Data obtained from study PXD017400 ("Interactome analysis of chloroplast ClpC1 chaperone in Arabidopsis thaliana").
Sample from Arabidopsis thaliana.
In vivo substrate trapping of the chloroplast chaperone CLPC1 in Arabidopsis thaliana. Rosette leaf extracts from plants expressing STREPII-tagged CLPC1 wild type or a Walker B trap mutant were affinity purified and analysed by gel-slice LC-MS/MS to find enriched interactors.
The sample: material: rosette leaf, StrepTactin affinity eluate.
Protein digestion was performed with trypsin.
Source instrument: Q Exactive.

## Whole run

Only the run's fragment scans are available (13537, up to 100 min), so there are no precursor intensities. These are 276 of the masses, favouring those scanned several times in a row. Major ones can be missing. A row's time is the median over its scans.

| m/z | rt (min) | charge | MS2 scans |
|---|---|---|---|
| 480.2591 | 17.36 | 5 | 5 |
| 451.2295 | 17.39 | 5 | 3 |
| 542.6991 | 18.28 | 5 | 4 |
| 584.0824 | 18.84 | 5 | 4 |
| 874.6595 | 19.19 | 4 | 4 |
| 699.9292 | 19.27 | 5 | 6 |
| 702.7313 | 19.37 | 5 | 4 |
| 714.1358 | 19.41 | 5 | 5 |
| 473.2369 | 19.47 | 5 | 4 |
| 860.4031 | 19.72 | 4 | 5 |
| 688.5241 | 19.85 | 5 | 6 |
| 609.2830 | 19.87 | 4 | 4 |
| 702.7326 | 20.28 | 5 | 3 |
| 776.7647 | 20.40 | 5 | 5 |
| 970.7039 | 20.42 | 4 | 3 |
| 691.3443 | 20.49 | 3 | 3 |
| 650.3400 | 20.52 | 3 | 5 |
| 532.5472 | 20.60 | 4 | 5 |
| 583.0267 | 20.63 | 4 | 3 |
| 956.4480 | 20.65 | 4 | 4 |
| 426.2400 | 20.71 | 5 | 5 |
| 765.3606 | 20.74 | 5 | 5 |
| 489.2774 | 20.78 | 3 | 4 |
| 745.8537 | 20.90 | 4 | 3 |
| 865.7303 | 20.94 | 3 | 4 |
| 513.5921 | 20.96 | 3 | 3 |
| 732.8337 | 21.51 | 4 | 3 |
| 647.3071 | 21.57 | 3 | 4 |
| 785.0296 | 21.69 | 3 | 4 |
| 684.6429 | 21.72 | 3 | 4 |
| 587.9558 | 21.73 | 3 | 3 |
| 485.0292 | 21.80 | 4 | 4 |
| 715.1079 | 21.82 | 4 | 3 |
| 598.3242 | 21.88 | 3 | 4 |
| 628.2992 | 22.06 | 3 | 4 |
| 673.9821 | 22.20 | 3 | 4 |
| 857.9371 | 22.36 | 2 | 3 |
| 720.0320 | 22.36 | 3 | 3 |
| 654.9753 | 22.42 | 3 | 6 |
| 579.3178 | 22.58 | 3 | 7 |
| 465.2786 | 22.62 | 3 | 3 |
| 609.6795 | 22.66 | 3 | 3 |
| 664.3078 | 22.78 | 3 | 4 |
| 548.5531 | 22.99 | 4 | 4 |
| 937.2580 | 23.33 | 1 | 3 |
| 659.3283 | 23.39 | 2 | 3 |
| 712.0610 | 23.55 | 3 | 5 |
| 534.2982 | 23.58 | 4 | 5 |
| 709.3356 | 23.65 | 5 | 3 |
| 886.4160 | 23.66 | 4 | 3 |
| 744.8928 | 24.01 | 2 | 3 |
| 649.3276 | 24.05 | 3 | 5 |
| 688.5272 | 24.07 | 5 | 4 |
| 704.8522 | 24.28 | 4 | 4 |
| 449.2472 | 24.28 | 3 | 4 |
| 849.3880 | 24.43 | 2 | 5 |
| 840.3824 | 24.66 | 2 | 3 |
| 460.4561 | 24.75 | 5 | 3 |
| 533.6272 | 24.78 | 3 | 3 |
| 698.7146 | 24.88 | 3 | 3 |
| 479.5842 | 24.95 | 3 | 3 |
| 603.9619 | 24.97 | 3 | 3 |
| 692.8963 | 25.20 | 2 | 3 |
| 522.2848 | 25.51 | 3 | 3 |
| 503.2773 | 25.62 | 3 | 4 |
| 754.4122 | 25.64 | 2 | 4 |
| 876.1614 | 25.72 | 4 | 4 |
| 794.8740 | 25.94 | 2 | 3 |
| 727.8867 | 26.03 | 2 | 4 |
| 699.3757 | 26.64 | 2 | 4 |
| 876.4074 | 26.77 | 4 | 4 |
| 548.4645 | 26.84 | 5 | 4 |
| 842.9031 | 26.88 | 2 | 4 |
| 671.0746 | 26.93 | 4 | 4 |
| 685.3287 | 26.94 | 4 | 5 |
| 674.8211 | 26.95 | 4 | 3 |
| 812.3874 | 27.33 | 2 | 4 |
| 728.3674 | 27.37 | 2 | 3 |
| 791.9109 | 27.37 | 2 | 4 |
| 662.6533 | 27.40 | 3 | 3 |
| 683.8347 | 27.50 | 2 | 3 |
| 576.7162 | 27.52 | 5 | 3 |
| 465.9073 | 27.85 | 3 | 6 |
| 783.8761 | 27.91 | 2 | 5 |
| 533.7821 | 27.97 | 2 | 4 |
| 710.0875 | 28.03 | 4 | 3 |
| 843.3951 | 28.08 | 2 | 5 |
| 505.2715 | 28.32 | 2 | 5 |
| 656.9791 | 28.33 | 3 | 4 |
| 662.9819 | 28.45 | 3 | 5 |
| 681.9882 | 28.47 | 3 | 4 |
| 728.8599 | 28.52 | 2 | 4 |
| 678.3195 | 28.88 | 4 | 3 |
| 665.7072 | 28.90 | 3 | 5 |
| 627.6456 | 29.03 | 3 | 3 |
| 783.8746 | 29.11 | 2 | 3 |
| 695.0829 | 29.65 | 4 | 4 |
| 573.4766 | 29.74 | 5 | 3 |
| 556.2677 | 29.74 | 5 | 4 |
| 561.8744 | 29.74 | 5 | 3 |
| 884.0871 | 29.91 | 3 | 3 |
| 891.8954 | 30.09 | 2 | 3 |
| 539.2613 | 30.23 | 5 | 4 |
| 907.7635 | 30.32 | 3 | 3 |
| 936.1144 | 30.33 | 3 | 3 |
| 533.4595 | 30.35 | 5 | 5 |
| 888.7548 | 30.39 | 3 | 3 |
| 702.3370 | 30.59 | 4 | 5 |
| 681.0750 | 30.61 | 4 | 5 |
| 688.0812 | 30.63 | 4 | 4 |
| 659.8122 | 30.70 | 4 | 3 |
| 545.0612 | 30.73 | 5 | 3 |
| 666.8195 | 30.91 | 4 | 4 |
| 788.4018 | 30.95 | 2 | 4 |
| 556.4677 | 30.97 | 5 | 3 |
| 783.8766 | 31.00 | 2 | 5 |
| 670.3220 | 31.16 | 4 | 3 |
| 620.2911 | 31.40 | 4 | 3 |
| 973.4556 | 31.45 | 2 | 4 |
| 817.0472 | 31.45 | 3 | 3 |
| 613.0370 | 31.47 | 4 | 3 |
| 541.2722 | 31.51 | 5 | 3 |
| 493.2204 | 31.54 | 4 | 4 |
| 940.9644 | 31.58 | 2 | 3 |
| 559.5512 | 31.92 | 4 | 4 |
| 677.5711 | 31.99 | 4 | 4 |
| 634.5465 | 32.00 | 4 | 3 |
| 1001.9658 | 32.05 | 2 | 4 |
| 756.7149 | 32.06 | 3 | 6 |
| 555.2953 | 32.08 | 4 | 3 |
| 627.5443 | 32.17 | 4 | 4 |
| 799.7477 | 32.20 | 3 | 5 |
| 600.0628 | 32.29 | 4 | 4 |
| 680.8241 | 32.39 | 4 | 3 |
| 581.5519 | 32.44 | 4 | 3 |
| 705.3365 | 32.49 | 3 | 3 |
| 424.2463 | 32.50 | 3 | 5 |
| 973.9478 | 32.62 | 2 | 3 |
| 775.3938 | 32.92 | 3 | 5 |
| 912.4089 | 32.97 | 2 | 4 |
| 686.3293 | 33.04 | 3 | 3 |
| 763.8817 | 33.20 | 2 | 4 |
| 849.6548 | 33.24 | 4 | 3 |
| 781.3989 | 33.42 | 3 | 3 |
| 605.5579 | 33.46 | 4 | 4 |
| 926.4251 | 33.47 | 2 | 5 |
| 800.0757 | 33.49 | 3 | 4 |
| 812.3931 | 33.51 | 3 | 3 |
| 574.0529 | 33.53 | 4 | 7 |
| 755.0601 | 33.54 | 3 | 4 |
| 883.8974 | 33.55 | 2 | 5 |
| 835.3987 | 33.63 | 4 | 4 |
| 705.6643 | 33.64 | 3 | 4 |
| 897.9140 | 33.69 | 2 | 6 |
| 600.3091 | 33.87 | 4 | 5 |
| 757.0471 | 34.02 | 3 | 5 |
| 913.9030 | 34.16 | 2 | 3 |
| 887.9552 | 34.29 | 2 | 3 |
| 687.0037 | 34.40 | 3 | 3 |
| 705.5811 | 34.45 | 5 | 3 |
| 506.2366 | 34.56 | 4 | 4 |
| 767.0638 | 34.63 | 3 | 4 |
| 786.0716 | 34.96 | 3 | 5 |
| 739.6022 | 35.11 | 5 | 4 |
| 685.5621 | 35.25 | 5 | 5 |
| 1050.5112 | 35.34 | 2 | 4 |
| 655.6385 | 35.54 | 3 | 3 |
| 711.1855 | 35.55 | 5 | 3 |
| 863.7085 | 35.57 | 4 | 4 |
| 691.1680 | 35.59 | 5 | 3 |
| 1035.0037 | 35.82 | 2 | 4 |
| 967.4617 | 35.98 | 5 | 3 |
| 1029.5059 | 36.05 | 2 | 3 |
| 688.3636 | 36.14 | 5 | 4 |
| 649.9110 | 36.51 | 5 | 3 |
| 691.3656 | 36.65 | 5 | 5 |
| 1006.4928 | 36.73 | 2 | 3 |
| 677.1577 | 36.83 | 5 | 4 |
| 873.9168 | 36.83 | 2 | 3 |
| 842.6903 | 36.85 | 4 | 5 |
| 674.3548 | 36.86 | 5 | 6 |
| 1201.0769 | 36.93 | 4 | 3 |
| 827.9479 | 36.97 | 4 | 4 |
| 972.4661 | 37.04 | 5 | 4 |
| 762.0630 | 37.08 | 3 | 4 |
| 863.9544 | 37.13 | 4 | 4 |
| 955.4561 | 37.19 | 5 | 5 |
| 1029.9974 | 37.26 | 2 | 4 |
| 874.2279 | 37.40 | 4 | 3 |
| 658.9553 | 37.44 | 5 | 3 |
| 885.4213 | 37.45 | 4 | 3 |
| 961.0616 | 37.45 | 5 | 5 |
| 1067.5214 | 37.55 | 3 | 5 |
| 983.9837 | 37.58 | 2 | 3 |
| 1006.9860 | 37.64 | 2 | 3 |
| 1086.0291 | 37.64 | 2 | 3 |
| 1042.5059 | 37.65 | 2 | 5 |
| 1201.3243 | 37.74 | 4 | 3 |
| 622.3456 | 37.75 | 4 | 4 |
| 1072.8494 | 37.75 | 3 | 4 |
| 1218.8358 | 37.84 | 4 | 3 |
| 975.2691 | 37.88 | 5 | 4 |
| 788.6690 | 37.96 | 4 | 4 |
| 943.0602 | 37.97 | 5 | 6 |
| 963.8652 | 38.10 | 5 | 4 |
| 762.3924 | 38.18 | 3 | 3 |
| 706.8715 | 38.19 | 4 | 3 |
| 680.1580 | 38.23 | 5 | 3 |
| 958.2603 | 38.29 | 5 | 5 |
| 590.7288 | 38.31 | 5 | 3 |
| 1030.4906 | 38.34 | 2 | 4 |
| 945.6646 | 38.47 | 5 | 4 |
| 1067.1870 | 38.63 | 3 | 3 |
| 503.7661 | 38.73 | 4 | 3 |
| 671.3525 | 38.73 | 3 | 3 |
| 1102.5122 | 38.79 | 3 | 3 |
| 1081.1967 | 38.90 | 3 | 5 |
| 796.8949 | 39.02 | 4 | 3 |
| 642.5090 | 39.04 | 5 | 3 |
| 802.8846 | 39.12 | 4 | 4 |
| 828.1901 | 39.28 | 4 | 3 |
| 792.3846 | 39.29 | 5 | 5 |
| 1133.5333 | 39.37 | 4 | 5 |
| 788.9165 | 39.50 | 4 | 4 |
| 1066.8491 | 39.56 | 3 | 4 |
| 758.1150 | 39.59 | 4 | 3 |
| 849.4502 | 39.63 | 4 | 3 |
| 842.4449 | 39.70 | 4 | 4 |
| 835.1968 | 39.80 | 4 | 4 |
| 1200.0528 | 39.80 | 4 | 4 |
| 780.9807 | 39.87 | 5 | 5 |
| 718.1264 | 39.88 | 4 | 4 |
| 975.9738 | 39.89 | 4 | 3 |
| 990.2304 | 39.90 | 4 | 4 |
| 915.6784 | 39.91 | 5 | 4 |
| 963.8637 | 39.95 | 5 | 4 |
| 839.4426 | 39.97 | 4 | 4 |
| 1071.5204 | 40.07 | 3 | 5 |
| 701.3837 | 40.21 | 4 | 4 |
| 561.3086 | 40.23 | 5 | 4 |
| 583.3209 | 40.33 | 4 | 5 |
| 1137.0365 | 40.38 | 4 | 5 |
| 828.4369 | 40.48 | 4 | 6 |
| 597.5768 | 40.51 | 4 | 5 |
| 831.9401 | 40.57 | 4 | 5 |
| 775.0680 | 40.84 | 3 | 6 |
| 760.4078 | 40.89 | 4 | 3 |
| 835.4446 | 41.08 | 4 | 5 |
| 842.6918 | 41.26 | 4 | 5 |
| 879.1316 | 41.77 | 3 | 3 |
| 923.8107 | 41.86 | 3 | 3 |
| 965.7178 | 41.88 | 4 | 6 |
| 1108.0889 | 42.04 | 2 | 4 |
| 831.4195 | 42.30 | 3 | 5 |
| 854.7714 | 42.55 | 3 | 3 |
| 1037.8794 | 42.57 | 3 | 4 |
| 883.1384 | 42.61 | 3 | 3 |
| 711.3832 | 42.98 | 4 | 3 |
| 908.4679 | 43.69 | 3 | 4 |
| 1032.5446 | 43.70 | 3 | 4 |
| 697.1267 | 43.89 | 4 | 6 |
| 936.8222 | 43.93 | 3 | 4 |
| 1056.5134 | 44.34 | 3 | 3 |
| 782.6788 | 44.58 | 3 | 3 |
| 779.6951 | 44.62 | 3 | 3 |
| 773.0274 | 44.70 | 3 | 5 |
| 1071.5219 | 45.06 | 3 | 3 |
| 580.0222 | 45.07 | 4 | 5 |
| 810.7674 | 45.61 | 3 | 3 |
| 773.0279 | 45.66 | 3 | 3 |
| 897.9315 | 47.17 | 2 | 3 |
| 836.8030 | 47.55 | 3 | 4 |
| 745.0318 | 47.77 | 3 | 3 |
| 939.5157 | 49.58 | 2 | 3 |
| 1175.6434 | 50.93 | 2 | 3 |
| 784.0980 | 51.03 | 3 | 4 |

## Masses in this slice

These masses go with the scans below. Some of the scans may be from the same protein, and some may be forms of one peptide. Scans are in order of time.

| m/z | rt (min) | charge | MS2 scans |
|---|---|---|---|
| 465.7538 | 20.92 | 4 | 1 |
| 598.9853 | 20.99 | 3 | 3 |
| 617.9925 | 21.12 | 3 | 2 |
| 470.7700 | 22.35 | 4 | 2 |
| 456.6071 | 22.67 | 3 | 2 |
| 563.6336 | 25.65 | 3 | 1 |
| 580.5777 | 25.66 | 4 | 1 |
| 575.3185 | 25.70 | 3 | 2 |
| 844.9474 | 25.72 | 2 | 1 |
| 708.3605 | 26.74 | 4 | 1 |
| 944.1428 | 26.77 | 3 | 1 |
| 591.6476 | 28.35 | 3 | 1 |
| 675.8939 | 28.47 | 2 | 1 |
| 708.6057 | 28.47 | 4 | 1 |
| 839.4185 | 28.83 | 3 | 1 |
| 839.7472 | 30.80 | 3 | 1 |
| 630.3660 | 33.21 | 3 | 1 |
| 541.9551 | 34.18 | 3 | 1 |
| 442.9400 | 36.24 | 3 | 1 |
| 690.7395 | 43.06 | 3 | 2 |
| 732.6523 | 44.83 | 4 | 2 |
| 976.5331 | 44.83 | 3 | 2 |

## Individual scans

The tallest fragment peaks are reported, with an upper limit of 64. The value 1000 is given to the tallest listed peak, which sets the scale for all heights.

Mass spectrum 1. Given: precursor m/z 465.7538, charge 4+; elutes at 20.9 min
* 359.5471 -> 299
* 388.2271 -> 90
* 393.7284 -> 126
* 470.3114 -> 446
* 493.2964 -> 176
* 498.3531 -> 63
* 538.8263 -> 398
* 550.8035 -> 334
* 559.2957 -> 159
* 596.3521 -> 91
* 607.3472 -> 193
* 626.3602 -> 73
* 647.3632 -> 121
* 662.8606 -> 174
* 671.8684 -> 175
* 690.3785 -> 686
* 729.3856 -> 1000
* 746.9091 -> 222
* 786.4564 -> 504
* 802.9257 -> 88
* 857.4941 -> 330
ID: AIAFDEIDKAPEEKKR
Posterior probability: 99%
Next best: none in contention
From: Elongation factor Tu, mitochondrial (TUFA, Q9ZT91)
Fragment ions:
y12++ 729.3856
y6+ 786.4564
y9++ 550.8035
y7+ 857.4941
y10++ 607.3472
y8++ 493.2964
y11++ 671.8684
y11-H2O++ 662.8606
y14+++ 559.2957
y6++ 393.7284
y13++ 802.9257

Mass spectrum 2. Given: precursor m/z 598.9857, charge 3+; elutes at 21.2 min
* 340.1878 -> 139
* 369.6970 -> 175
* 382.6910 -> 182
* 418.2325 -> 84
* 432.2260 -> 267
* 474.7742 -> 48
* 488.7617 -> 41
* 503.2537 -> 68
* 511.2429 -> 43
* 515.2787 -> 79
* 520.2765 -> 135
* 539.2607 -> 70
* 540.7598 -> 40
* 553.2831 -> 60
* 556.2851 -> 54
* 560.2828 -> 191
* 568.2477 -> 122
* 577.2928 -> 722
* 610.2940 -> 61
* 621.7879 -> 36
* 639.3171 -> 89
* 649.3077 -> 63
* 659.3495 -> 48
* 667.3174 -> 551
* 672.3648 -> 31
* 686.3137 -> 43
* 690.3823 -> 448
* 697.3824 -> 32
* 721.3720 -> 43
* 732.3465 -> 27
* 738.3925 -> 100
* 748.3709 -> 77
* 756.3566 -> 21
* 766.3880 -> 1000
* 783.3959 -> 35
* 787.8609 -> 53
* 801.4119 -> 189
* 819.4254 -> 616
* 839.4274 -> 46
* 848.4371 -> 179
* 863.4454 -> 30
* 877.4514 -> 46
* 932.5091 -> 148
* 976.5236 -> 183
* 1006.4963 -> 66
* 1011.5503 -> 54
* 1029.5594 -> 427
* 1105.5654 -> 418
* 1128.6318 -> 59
ID: VGGSTHQVPIEIGSTQGK
Posterior probability: 99%
Next best: none in contention
From: Small ribosomal subunit protein uS7cz/uS7cy (rps7-A, P61841)
Fragment ions:
b8+ 766.3880
y6+ 577.2928
y8+ 819.4254
b7+ 667.3174
y7+ 690.3823
y10+ 1029.5594
b11+ 1105.5654
b9++ 432.2260
y8-H2O+ 801.4119
b10+ 976.5236
y17++ 848.4371
y9+ 932.5091
internal-PIE 340.1878
y5+ 520.2765
a8+ 738.3925
y10++ 515.2787
b8-H2O+ 748.3709
b6+ 539.2607
y5-NH3+ 503.2537
b7-H2O+ 649.3077
b11++ 553.2831
y11+ 1128.6318
y10-H2O+ 1011.5503
y17-H2O++ 839.4274
b10++ 488.7617
y13++ 697.3824
y7-H2O+ 672.3648
b9+ 863.4454

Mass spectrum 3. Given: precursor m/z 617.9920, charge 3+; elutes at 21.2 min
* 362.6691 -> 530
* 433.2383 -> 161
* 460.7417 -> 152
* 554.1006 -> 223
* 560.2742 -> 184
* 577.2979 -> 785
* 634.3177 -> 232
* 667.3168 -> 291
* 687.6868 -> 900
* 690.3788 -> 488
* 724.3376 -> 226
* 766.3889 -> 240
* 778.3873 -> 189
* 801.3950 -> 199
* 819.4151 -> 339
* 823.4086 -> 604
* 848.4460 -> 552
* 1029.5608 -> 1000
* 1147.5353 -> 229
ID: [+57.0215]-VGGSTHQVPIEIGSTQGK
Posterior probability: 25%
Next best: VGGSTH[+57.0215]QVPIEIGSTQGK, 10%; another sequence or form, 65%
From: Small ribosomal subunit protein uS7cz/uS7cy (rps7-A, P61841), if the peptide is right
Fragment ions for the leading candidate:
y10+ 1029.5608
y6+ 577.2979
b8+ 823.4086
y17++ 848.4460
b7++ 362.6691
y7+ 690.3788
y8+ 819.4151
b7+ 724.3376
y8-H2O+ 801.3950
y6-NH3+ 560.2742
y4+ 433.2383
b9++ 460.7417

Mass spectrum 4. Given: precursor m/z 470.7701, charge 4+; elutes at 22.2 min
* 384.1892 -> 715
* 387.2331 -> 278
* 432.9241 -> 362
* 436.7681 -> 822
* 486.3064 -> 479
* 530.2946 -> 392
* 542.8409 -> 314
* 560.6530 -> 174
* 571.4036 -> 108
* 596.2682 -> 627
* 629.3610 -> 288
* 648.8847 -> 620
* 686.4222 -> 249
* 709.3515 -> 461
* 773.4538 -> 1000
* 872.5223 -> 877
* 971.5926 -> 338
ID: SIIFPSKVVTLANSFEK
Posterior probability: 80%
Next best: another sequence or form, 20%
From: Uncharacterized protein (AN1_LOCUS21818, A0A654G002), if the peptide is right
Fragment ions:
b7+ 773.4538
b8+ 872.5223
b8++ 436.7681
b9++ 486.3064
b9+ 971.5926
b7++ 387.2331
y15+++ 560.6530

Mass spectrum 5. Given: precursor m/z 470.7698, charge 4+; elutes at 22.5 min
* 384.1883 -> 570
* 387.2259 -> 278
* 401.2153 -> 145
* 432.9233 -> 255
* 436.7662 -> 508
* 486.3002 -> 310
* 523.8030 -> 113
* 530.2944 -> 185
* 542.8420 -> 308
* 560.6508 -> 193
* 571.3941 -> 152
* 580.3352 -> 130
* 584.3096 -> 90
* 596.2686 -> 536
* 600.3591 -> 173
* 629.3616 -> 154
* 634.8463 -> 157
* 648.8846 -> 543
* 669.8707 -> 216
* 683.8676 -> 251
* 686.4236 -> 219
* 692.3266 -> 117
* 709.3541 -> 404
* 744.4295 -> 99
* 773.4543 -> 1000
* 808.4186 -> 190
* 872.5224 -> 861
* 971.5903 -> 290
ID: SIIFPSKVVTLANSFEK
Posterior probability: 90%
Next best: none in contention
From: Uncharacterized protein (AN1_LOCUS21818, A0A654G002)
Fragment ions:
b7+ 773.4543
b8+ 872.5224
b8++ 436.7662
b9++ 486.3002
b9+ 971.5903
y15+++ 560.6508
y7+ 808.4186

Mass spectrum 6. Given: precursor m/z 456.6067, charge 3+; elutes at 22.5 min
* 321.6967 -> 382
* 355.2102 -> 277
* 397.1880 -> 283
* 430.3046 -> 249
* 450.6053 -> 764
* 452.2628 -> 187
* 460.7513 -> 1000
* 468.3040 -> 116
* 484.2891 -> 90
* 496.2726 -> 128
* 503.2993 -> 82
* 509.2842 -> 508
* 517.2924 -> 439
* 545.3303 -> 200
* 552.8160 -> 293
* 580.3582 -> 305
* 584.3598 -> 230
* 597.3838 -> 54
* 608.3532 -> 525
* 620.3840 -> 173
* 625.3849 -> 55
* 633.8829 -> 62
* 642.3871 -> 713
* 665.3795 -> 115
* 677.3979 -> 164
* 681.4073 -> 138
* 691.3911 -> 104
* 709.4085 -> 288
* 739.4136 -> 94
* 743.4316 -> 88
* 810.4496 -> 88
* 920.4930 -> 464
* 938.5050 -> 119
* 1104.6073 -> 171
ID: QAIRGVTPDIAVK
Posterior probability: 90%
Next best: none in contention
From: Small ribosomal subunit protein uS7cz/uS7cy (rps7-A, P61841)
Fragment ions:
b9-H2O++ 460.7513
precursor-H2O+++ 450.6053
y6+ 642.3871
b6-NH3+ 608.3532
b5-NH3+ 509.2842
b9-H2O+ 920.4930
b10-H2O++ 517.2924
y6++ 321.6967
b11-H2O++ 552.8160
b7-NH3+ 709.4085
b7-NH3++ 355.2102
y4+ 430.3046
y5+ 545.3303
b4-NH3+ 452.2628
y12++ 620.3840
b11-H2O+ 1104.6073
b9+ 938.5050
y7+ 743.4316
b6+ 625.3849
a6+ 597.3838

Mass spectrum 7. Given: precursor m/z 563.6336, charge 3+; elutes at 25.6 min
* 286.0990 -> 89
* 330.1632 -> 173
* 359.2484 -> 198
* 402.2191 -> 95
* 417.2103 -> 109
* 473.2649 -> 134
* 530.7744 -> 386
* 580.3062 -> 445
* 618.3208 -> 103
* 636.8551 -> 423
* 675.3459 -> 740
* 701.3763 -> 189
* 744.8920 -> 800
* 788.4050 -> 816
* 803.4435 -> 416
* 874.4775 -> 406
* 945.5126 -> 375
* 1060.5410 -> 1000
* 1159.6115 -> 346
ID: LSSELVDAAKGSGDAIR
Posterior probability: 99%
Next best: none in contention
From: Small ribosomal subunit protein uS7cz/uS7cy (rps7-A, P61841)
Fragment ions:
y11+ 1060.5410
y16++ 788.4050
y15++ 744.8920
y7+ 675.3459
y12++ 580.3062
y13++ 636.8551
y8+ 803.4435
y9+ 874.4775
y11++ 530.7744
y10+ 945.5126
y12+ 1159.6115
y14++ 701.3763
y10++ 473.2649
y6+ 618.3208
y8++ 402.2191

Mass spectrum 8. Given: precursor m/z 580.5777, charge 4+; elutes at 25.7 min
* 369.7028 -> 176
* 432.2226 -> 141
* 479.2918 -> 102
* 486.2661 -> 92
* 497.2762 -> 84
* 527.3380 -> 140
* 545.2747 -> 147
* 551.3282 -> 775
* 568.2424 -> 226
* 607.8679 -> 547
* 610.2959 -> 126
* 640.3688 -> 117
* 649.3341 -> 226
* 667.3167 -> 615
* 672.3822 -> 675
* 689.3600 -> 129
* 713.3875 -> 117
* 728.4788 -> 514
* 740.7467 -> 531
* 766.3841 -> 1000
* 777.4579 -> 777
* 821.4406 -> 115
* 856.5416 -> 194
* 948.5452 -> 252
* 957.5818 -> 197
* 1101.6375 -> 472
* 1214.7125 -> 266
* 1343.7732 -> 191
Relative to scan 2, the neutral mass is about 524.35 Da heavier. Shared peaks include scan 2's b7+, b8+ and b9++. Shifted by that mass, divided by the ion's charge: scan 2's y6+ to 1101.6375 (y11+ here), y7+ to 1214.7125 (y12+ here), y8+ to 1343.7732 (y13+ here), y10++ to 777.4579 (y15++ here).
ID: VGGSTHQVPIEIGSTQGKALAIR
Posterior probability: 90%
Next best: none in contention
From: Small ribosomal subunit protein uS7cz/uS7cy (rps7-A, P61841)
Fragment ions:
b8+ 766.3841
y15++ 777.4579
y11++ 551.3282
y13++ 672.3822
b7+ 667.3167
y12++ 607.8679
y22+++ 740.7467
y7+ 728.4788
y11+ 1101.6375
y12+ 1214.7125
y9+ 957.5818
y8+ 856.5416
y13+ 1343.7732
b9++ 432.2226
y9++ 479.2918

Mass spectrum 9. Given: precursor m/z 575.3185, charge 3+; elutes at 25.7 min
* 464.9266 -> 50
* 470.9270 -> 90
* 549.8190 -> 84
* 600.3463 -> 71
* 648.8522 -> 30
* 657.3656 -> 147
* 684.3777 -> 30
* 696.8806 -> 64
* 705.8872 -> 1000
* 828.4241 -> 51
ID: EAIPNTPLERSEVIR
Posterior probability: 90%
Next best: none in contention
From: Large ribosomal subunit protein uL14c (rpl14, P56792)
Fragment ions:
y12++ 705.8872
y11++ 657.3656
y12+++ 470.9270
y9++ 549.8190
y10++ 600.3463
y12-H2O++ 696.8806
y11-NH3++ 648.8522

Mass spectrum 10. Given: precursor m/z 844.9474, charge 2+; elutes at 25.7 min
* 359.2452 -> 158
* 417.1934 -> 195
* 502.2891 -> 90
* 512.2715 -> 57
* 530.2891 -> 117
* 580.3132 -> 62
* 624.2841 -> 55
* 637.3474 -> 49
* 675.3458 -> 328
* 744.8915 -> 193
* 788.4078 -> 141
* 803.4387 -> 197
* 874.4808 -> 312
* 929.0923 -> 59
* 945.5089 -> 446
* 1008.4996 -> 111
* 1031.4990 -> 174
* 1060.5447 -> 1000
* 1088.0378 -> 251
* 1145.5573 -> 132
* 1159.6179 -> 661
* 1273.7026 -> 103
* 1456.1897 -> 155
Same neutral mass as scan 7, at another charge and at about the same time. Recurring here: scan 7's y8+, y9+, y10+, y11+, y12+, y12++, y15++ and y16++.
ID: LSSELVDAAKGSGDAIR
Posterior probability: 99%
Next best: none in contention
From: Small ribosomal subunit protein uS7cz/uS7cy (rps7-A, P61841)
Fragment ions:
y11+ 1060.5447
y12+ 1159.6179
y10+ 945.5089
y7+ 675.3458
y9+ 874.4808
y8+ 803.4387
b4+ 417.1934
y15++ 744.8915
y3+ 359.2452
y16++ 788.4078
b5+ 530.2891
a5+ 502.2891
y12++ 580.3132
b5-H2O+ 512.2715

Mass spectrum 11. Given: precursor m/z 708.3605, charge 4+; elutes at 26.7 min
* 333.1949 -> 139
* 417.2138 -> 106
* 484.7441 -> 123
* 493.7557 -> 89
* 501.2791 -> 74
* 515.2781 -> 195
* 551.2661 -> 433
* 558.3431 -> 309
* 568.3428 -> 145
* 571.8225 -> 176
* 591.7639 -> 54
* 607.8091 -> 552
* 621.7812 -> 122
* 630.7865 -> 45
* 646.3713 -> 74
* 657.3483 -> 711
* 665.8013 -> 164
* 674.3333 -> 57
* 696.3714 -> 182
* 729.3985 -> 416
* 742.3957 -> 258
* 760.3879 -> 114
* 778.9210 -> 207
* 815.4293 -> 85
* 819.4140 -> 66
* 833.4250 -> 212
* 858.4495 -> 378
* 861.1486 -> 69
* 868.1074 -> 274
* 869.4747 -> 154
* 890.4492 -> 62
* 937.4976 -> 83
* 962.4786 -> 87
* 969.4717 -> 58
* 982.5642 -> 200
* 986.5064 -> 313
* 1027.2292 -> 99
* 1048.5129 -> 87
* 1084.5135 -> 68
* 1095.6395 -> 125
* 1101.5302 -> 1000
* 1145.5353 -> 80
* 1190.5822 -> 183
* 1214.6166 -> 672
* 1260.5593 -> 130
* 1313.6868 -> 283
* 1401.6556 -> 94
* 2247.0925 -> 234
ID: NNGTIIRYDDNAAVVIDQEGNPKGTR
Posterior probability: 90%
Next best: none in contention
From: Large ribosomal subunit protein uL14c (rpl14, P56792)
Fragment ions:
y10+ 1101.5302
y12++ 657.3483
y11+ 1214.6166
y11++ 607.8091
y10++ 551.2661
y7+ 729.3985
y8+ 858.4495
y9+ 986.5064
y5+ 558.3431
y12+ 1313.6868
y24+++ 868.1074
y14++ 742.3957
b23+++ 833.4250
b12-NH3++ 665.8013
y9-H2O++ 484.7441
b13-NH3+ 1401.6556
y9++ 493.7557
y22+++ 815.4293
b10-NH3+ 1145.5353
y10-NH3+ 1084.5135
y9-NH3+ 969.4717

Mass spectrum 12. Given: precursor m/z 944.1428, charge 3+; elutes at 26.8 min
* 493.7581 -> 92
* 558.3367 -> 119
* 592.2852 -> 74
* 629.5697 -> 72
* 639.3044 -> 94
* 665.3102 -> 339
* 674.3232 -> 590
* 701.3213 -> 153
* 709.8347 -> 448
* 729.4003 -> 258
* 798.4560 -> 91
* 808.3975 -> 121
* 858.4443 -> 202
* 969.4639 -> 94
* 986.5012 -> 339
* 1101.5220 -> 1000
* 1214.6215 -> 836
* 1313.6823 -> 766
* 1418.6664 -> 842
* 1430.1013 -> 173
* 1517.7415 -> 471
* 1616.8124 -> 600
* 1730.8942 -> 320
Same neutral mass as scan 11, in a different charge state and at about the same time. Shared peaks include that scan's y5+, y7+, y8+, y9+, y9++, y10+, y11+ and y12+.
ID: NNGTIIRYDDNAAVVIDQEGNPKGTR
Posterior probability: 90%
Next best: none in contention
From: Large ribosomal subunit protein uL14c (rpl14, P56792)
Fragment ions:
y10+ 1101.5220
b13+ 1418.6664
y11+ 1214.6215
y12+ 1313.6823
b15+ 1616.8124
b12++ 674.3232
b14+ 1517.7415
b13++ 709.8347
y9+ 986.5012
b12-H2O++ 665.3102
y7+ 729.4003
y8+ 858.4443
b13-NH3++ 701.3213
y5+ 558.3367
y9-NH3+ 969.4639
y9++ 493.7581

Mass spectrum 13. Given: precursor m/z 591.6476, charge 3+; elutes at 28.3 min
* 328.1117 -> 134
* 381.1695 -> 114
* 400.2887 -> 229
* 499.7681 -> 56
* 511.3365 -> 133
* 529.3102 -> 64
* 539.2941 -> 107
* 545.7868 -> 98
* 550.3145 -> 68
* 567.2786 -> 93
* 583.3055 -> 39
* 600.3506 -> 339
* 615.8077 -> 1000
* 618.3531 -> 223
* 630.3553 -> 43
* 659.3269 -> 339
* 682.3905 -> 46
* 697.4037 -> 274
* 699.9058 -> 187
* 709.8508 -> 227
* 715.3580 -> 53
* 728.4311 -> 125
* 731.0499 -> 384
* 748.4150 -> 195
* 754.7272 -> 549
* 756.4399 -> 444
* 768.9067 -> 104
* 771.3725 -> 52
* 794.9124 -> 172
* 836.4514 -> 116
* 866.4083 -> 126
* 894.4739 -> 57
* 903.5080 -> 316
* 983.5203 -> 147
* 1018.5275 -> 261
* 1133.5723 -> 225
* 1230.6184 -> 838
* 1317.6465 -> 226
ID: AIGITSPDDFGVAEPKR
Posterior probability: 99%
Next best: none in contention
From: Protein CHLORORESPIRATORY REDUCTION 6, chloroplastic (CRR6, O82258)
Fragment ions:
y11++ 615.8077
y11+ 1230.6184
y7+ 756.4399
y5+ 600.3506
y12++ 659.3269
y8+ 903.5080
y9+ 1018.5275
y13++ 709.8508
y12+ 1317.6465
y10+ 1133.5723
y15++ 794.9124
y10++ 567.2786
y4+ 529.3102
y6-NH3+ 682.3905

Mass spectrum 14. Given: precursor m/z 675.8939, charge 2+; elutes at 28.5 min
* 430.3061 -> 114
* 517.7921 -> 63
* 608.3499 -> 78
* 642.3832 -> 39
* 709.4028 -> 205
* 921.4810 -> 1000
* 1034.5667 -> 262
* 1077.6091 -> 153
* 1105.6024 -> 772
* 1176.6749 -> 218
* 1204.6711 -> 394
Relative to scan 6, the neutral mass is about 17.03 Da lighter. The peaks in common include that scan's y4+ and y6+. Shifted by that mass: scan 6's b6+ to 608.3499, b9+ to 921.4810.
ID: [-17.0265]-QAIRGVTPDIAVK
Posterior probability: 99%
Next best: none in contention
From: Small ribosomal subunit protein uS7cz/uS7cy (rps7-A, P61841)
Fragment ions:
b9+ 921.4810
b11+ 1105.6024
b12+ 1204.6711
b10+ 1034.5667
a12+ 1176.6749
b7+ 709.4028
a11+ 1077.6091
y4+ 430.3061
b6+ 608.3499
y6+ 642.3832

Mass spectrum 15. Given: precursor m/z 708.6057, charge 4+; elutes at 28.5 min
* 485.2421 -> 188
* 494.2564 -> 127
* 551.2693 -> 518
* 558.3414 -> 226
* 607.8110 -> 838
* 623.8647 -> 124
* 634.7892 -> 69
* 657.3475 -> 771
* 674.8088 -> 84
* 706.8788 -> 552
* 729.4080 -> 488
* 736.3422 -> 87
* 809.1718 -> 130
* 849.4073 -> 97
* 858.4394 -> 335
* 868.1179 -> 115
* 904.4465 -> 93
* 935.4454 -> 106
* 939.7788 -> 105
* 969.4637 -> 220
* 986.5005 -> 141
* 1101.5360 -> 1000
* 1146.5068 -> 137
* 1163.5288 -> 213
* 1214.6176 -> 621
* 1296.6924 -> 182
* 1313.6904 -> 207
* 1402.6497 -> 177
Relative to scan 11, the neutral mass is about 0.98 Da heavier. Shared peaks include that scan's y9+, y10+, y10++, y11+, y11++, y12+, y12++ and y24+++.
ID: NN[+0.9840]GTIIRYDDNAAVVIDQEGNPKGTR
Posterior probability: 80%
Next best: N[+0.9840]NGTIIRYDDNAAVVIDQEGNPKGTR, 5%
From: Large ribosomal subunit protein uL14c (rpl14, P56792)
Fragment ions for the leading candidate:
y10+ 1101.5360
y11++ 607.8110
y12++ 657.3475
y11+ 1214.6176
y13++ 706.8788
y10++ 551.2693
y7+ 729.4080
y8+ 858.4394
y5+ 558.3414
y9-NH3+ 969.4637
b10+ 1163.5288
y12+ 1313.6904
y9-NH3++ 485.2421
b13-NH3+ 1402.6497
y9+ 986.5005
b10-NH3+ 1146.5068
y24+++ 868.1179
b12++ 674.8088

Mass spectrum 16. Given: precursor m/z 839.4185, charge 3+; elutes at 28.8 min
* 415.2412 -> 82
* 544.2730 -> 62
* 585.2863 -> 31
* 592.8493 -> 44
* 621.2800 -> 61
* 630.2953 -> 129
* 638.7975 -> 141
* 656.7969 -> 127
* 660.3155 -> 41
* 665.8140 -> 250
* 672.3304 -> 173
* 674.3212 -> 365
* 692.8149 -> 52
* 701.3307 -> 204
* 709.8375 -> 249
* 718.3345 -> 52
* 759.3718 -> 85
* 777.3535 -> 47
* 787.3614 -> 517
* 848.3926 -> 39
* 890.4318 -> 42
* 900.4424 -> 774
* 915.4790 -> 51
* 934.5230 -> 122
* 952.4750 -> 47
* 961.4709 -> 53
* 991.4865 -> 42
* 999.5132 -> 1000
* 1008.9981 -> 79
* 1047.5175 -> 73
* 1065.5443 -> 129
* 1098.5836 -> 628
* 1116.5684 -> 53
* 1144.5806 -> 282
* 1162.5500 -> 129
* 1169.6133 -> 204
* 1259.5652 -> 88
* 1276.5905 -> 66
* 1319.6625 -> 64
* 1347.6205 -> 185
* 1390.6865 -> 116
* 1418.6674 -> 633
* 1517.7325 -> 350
Against scan 12, the neutral mass is about 314.17 Da lighter. Recurring here: that scan's b12++, b13+, b13++ and b14+. Moved by the same mass: scan 12's y8+ to 544.2730 (y5+ here), y9+ to 672.3304 (y6+ here), y10+ to 787.3614 (y7+ here), y11+ to 900.4424 (y8+ here), y12+ to 999.5132 (y9+ here).
ID: NNGTIIRYDDNAAVVIDQEGNPK
Posterior probability: 99%
Next best: none in contention
From: Large ribosomal subunit protein uL14c (rpl14, P56792)
Fragment ions:
y9+ 999.5132
y8+ 900.4424
b13+ 1418.6674
y10+ 1098.5836
y7+ 787.3614
b12++ 674.3212
b14+ 1517.7325
y21++ 1144.5806
b12-NH3++ 665.8140
b13++ 709.8375
y11+ 1169.6133
b13-NH3++ 701.3307
b12+ 1347.6205
y6+ 672.3304
b11++ 638.7975
b11-NH3++ 630.2953
b10+ 1162.5500
y19++ 1065.5443
b11-NH3+ 1259.5652
b14++ 759.3718
y18++ 1008.9981
b9+ 1047.5175
b11+ 1276.5905
y5+ 544.2730
b8-NH3+ 915.4790

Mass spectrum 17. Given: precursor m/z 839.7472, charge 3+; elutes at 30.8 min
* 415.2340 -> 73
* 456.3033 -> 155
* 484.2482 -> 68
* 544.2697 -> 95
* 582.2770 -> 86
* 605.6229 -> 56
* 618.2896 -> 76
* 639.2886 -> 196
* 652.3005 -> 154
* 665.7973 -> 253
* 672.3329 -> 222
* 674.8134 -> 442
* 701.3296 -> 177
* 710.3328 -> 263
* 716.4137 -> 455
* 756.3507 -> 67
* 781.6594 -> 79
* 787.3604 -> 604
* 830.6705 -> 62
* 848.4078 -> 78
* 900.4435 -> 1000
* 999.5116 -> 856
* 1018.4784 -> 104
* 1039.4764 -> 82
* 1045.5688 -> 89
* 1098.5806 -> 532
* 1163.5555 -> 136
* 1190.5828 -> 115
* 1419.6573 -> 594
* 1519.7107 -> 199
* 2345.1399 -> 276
Compared with scan 16, this peptide measures about 0.99 Da heavier. Recurring here: that scan's y5+, y6+, y7+, y8+, y9+ and y10+. Shifted by that mass, divided by the ion's charge: that scan's b11++ to 639.2886, b12++ to 674.8134, b13+ to 1419.6573, b13++ to 710.3328.
ID: NN[+0.9840]GTIIRYDDNAAVVIDQEGNPK
Posterior probability: 80%
Next best: N[+0.9840]NGTIIRYDDNAAVVIDQEGNPK, 5%; another sequence or form, 15%
From: Large ribosomal subunit protein uL14c (rpl14, P56792)
Fragment ions for the leading candidate:
y8+ 900.4435
y9+ 999.5116
y7+ 787.3604
b13+ 1419.6573
y10+ 1098.5806
b12++ 674.8134
b13++ 710.3328
b12-H2O++ 665.7973
y6+ 672.3329
b11++ 639.2886
b13-H2O++ 701.3296
y5+ 544.2697
b10++ 582.2770
y4+ 415.2340

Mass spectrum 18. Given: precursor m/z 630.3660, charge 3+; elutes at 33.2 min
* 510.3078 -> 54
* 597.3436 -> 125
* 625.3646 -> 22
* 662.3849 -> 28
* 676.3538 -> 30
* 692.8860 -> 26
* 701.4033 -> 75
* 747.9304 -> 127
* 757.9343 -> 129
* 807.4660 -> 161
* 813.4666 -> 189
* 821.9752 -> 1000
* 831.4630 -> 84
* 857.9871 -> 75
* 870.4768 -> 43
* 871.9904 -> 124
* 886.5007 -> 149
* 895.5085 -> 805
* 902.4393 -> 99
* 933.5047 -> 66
ID: VFGAIPRELRQLNFTK
Posterior probability: 90%
Next best: none in contention
From: Large ribosomal subunit protein uL14c (rpl14, P56792)
Fragment ions:
y14++ 821.9752
y15++ 895.5085
y14-NH3++ 813.4666
y15-H2O++ 886.5007
b13++ 747.9304
y15+++ 597.3436
b15++ 871.9904
y11++ 701.4033
y8++ 510.3078
b8+ 870.4768
y11-NH3++ 692.8860
b11-H2O++ 625.3646

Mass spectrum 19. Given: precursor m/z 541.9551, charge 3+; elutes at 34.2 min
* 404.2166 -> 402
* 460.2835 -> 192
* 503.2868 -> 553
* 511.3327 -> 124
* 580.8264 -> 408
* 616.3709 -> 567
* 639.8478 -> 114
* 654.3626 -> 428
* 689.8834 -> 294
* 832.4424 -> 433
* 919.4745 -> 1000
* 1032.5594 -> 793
ID: NMAFKLSSELVDAAK
Posterior probability: 99%
Next best: none in contention
From: Small ribosomal subunit protein uS7cz/uS7cy (rps7-A, P61841)
Fragment ions:
y9+ 919.4745
y10+ 1032.5594
y6+ 616.3709
y5+ 503.2868
y8+ 832.4424
y12++ 654.3626
y11++ 580.8264
y4+ 404.2166
y13++ 689.8834

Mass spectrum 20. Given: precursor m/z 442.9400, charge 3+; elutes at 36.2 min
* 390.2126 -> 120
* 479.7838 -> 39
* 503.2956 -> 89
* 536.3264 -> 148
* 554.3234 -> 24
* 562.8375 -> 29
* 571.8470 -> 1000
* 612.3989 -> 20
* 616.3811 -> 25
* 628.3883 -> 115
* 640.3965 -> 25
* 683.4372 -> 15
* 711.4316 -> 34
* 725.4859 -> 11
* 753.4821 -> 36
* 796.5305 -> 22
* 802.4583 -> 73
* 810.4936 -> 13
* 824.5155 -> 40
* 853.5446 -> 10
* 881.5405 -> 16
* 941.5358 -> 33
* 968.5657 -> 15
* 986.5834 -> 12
ID: ALAIRWLLGASR
Posterior probability: 99%
Next best: none in contention
From: Small ribosomal subunit protein uS7cz/uS7cy (rps7-A, P61841)
Fragment ions:
y10++ 571.8470
y9++ 536.3264
y4+ 390.2126
y11++ 628.3883
y5+ 503.2956
y7+ 802.4583
b7+ 824.5155
y8++ 479.7838
b6+ 711.4316
y8-NH3+ 941.5358
y10-H2O++ 562.8375
y6+ 616.3811
a6+ 683.4372

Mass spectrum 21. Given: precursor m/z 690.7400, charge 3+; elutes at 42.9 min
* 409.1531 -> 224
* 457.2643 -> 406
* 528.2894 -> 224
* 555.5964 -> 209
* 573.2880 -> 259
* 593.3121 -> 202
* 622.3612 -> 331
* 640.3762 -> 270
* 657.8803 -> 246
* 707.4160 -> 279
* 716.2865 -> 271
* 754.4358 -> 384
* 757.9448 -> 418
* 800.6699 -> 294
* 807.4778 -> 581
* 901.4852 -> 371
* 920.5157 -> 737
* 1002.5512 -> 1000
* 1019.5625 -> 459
ID: ELRQLNFTKIVSLAPEVL
Posterior probability: 90%
Next best: none in contention
From: Large ribosomal subunit protein uL14c (rpl14, P56792)
Fragment ions:
b16++ 920.5157
b14++ 807.4778
y4+ 457.2643
b7+ 901.4852
b10++ 622.3612
b5+ 640.3762

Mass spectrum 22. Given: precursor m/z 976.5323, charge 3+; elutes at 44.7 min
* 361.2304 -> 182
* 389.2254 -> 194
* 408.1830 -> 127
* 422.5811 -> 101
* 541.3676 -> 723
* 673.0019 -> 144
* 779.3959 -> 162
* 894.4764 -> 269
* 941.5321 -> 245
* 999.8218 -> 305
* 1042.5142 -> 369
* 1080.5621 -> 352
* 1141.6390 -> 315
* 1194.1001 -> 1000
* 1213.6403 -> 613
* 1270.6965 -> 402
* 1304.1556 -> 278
ID: ALGFIADEKSREVLQELSGDLDPIIAK
Posterior probability: 60%
Next best: another sequence or form, 40%
From: Uncharacterized protein (AXX17_At3g56830, A0A178VJL9), if the peptide is right
Fragment ions:
b22++ 1194.1001
y5+ 541.3676
y22++ 1213.6403
y12+ 1270.6965
y11+ 1141.6390
y9+ 941.5321
b4+ 389.2254

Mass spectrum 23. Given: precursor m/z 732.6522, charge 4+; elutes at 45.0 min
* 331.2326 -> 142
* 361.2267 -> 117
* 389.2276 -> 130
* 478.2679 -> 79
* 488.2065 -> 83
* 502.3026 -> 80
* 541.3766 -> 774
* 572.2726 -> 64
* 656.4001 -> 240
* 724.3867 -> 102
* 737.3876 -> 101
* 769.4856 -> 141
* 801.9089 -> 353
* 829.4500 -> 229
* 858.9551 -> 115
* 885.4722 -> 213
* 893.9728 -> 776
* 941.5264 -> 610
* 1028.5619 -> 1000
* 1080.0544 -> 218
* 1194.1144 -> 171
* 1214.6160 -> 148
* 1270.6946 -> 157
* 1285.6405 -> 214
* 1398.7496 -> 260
ID: ALGFIADEKSREVLQELSGDLDPIIAK
Posterior probability: 90%
Next best: none in contention
From: Uncharacterized protein (AXX17_At3g56830, A0A178VJL9)
Fragment ions:
y10+ 1028.5619
b16++ 893.9728
y5+ 541.3766
y9+ 941.5264
y13+ 1398.7496
y6+ 656.4001
b15++ 829.4500
b20++ 1080.0544
b22++ 1194.1144
y12+ 1270.6946
y3+ 331.2326
y7+ 769.4856
b5+ 502.3026

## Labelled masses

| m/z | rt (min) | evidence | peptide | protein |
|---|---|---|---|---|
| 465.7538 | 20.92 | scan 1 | AIAFDEIDKAPEEKKR | TUFA |
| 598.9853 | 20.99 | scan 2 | VGGSTHQVPIEIGSTQGK | rps7-A |
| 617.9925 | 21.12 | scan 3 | [+57.0215]-VGGSTHQVPIEIGSTQGK (only a guess) | rps7-A, if the peptide is right |
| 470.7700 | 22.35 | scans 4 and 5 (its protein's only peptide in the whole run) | SIIFPSKVVTLANSFEK | Uncharacterized protein (A0A654G002) (rests on one peptide) |
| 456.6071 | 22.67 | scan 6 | QAIRGVTPDIAVK | rps7-A |
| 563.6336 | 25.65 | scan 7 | LSSELVDAAKGSGDAIR | rps7-A |
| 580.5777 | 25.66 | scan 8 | VGGSTHQVPIEIGSTQGKALAIR | rps7-A |
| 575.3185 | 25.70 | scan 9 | EAIPNTPLERSEVIR | rpl14 |
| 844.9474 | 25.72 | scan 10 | LSSELVDAAKGSGDAIR | rps7-A |
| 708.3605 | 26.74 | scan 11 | NNGTIIRYDDNAAVVIDQEGNPKGTR | rpl14 |
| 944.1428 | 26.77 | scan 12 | NNGTIIRYDDNAAVVIDQEGNPKGTR | rpl14 |
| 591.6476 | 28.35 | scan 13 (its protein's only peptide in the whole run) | AIGITSPDDFGVAEPKR | CRR6 (rests on one peptide) |
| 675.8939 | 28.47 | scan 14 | [-17.0265]-QAIRGVTPDIAVK | rps7-A |
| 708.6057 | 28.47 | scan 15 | NN[+0.9840]GTIIRYDDNAAVVIDQEGNPKGTR (uncertain) | rpl14 |
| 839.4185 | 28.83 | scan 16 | NNGTIIRYDDNAAVVIDQEGNPK | rpl14 |
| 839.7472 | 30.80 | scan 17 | NN[+0.9840]GTIIRYDDNAAVVIDQEGNPK (site uncertain) | rpl14 |
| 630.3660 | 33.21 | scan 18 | VFGAIPRELRQLNFTK | rpl14 |
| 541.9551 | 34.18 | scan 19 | NMAFKLSSELVDAAK | rps7-A |
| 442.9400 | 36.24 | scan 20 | ALAIRWLLGASR | rps7-A |
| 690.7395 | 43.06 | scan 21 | ELRQLNFTKIVSLAPEVL | rpl14 |
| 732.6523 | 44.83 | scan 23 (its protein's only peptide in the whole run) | ALGFIADEKSREVLQELSGDLDPIIAK | Uncharacterized protein (A0A178VJL9) (rests on one peptide) |
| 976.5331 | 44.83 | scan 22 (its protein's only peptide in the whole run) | ALGFIADEKSREVLQELSGDLDPIIAK (uncertain) | Uncharacterized protein (A0A178VJL9), if the peptide is right (rests on one peptide) |

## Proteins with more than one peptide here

- Scans 2, 6, 7, 8, 10, 14, 19 and 20: 6 peptides of Small ribosomal subunit protein uS7cz/uS7cy (rps7-A, P61841). These scans cover residues 64-76, 80-109 and 115-136 of its 155 residues. Scan 3 may belong here too.
- Scans 9, 11, 12, 15, 16, 17, 18 and 21: 5 peptides of Large ribosomal subunit protein uL14c (rpl14, P56792). These scans cover residues 45-59 and 72-122 of its 122 residues.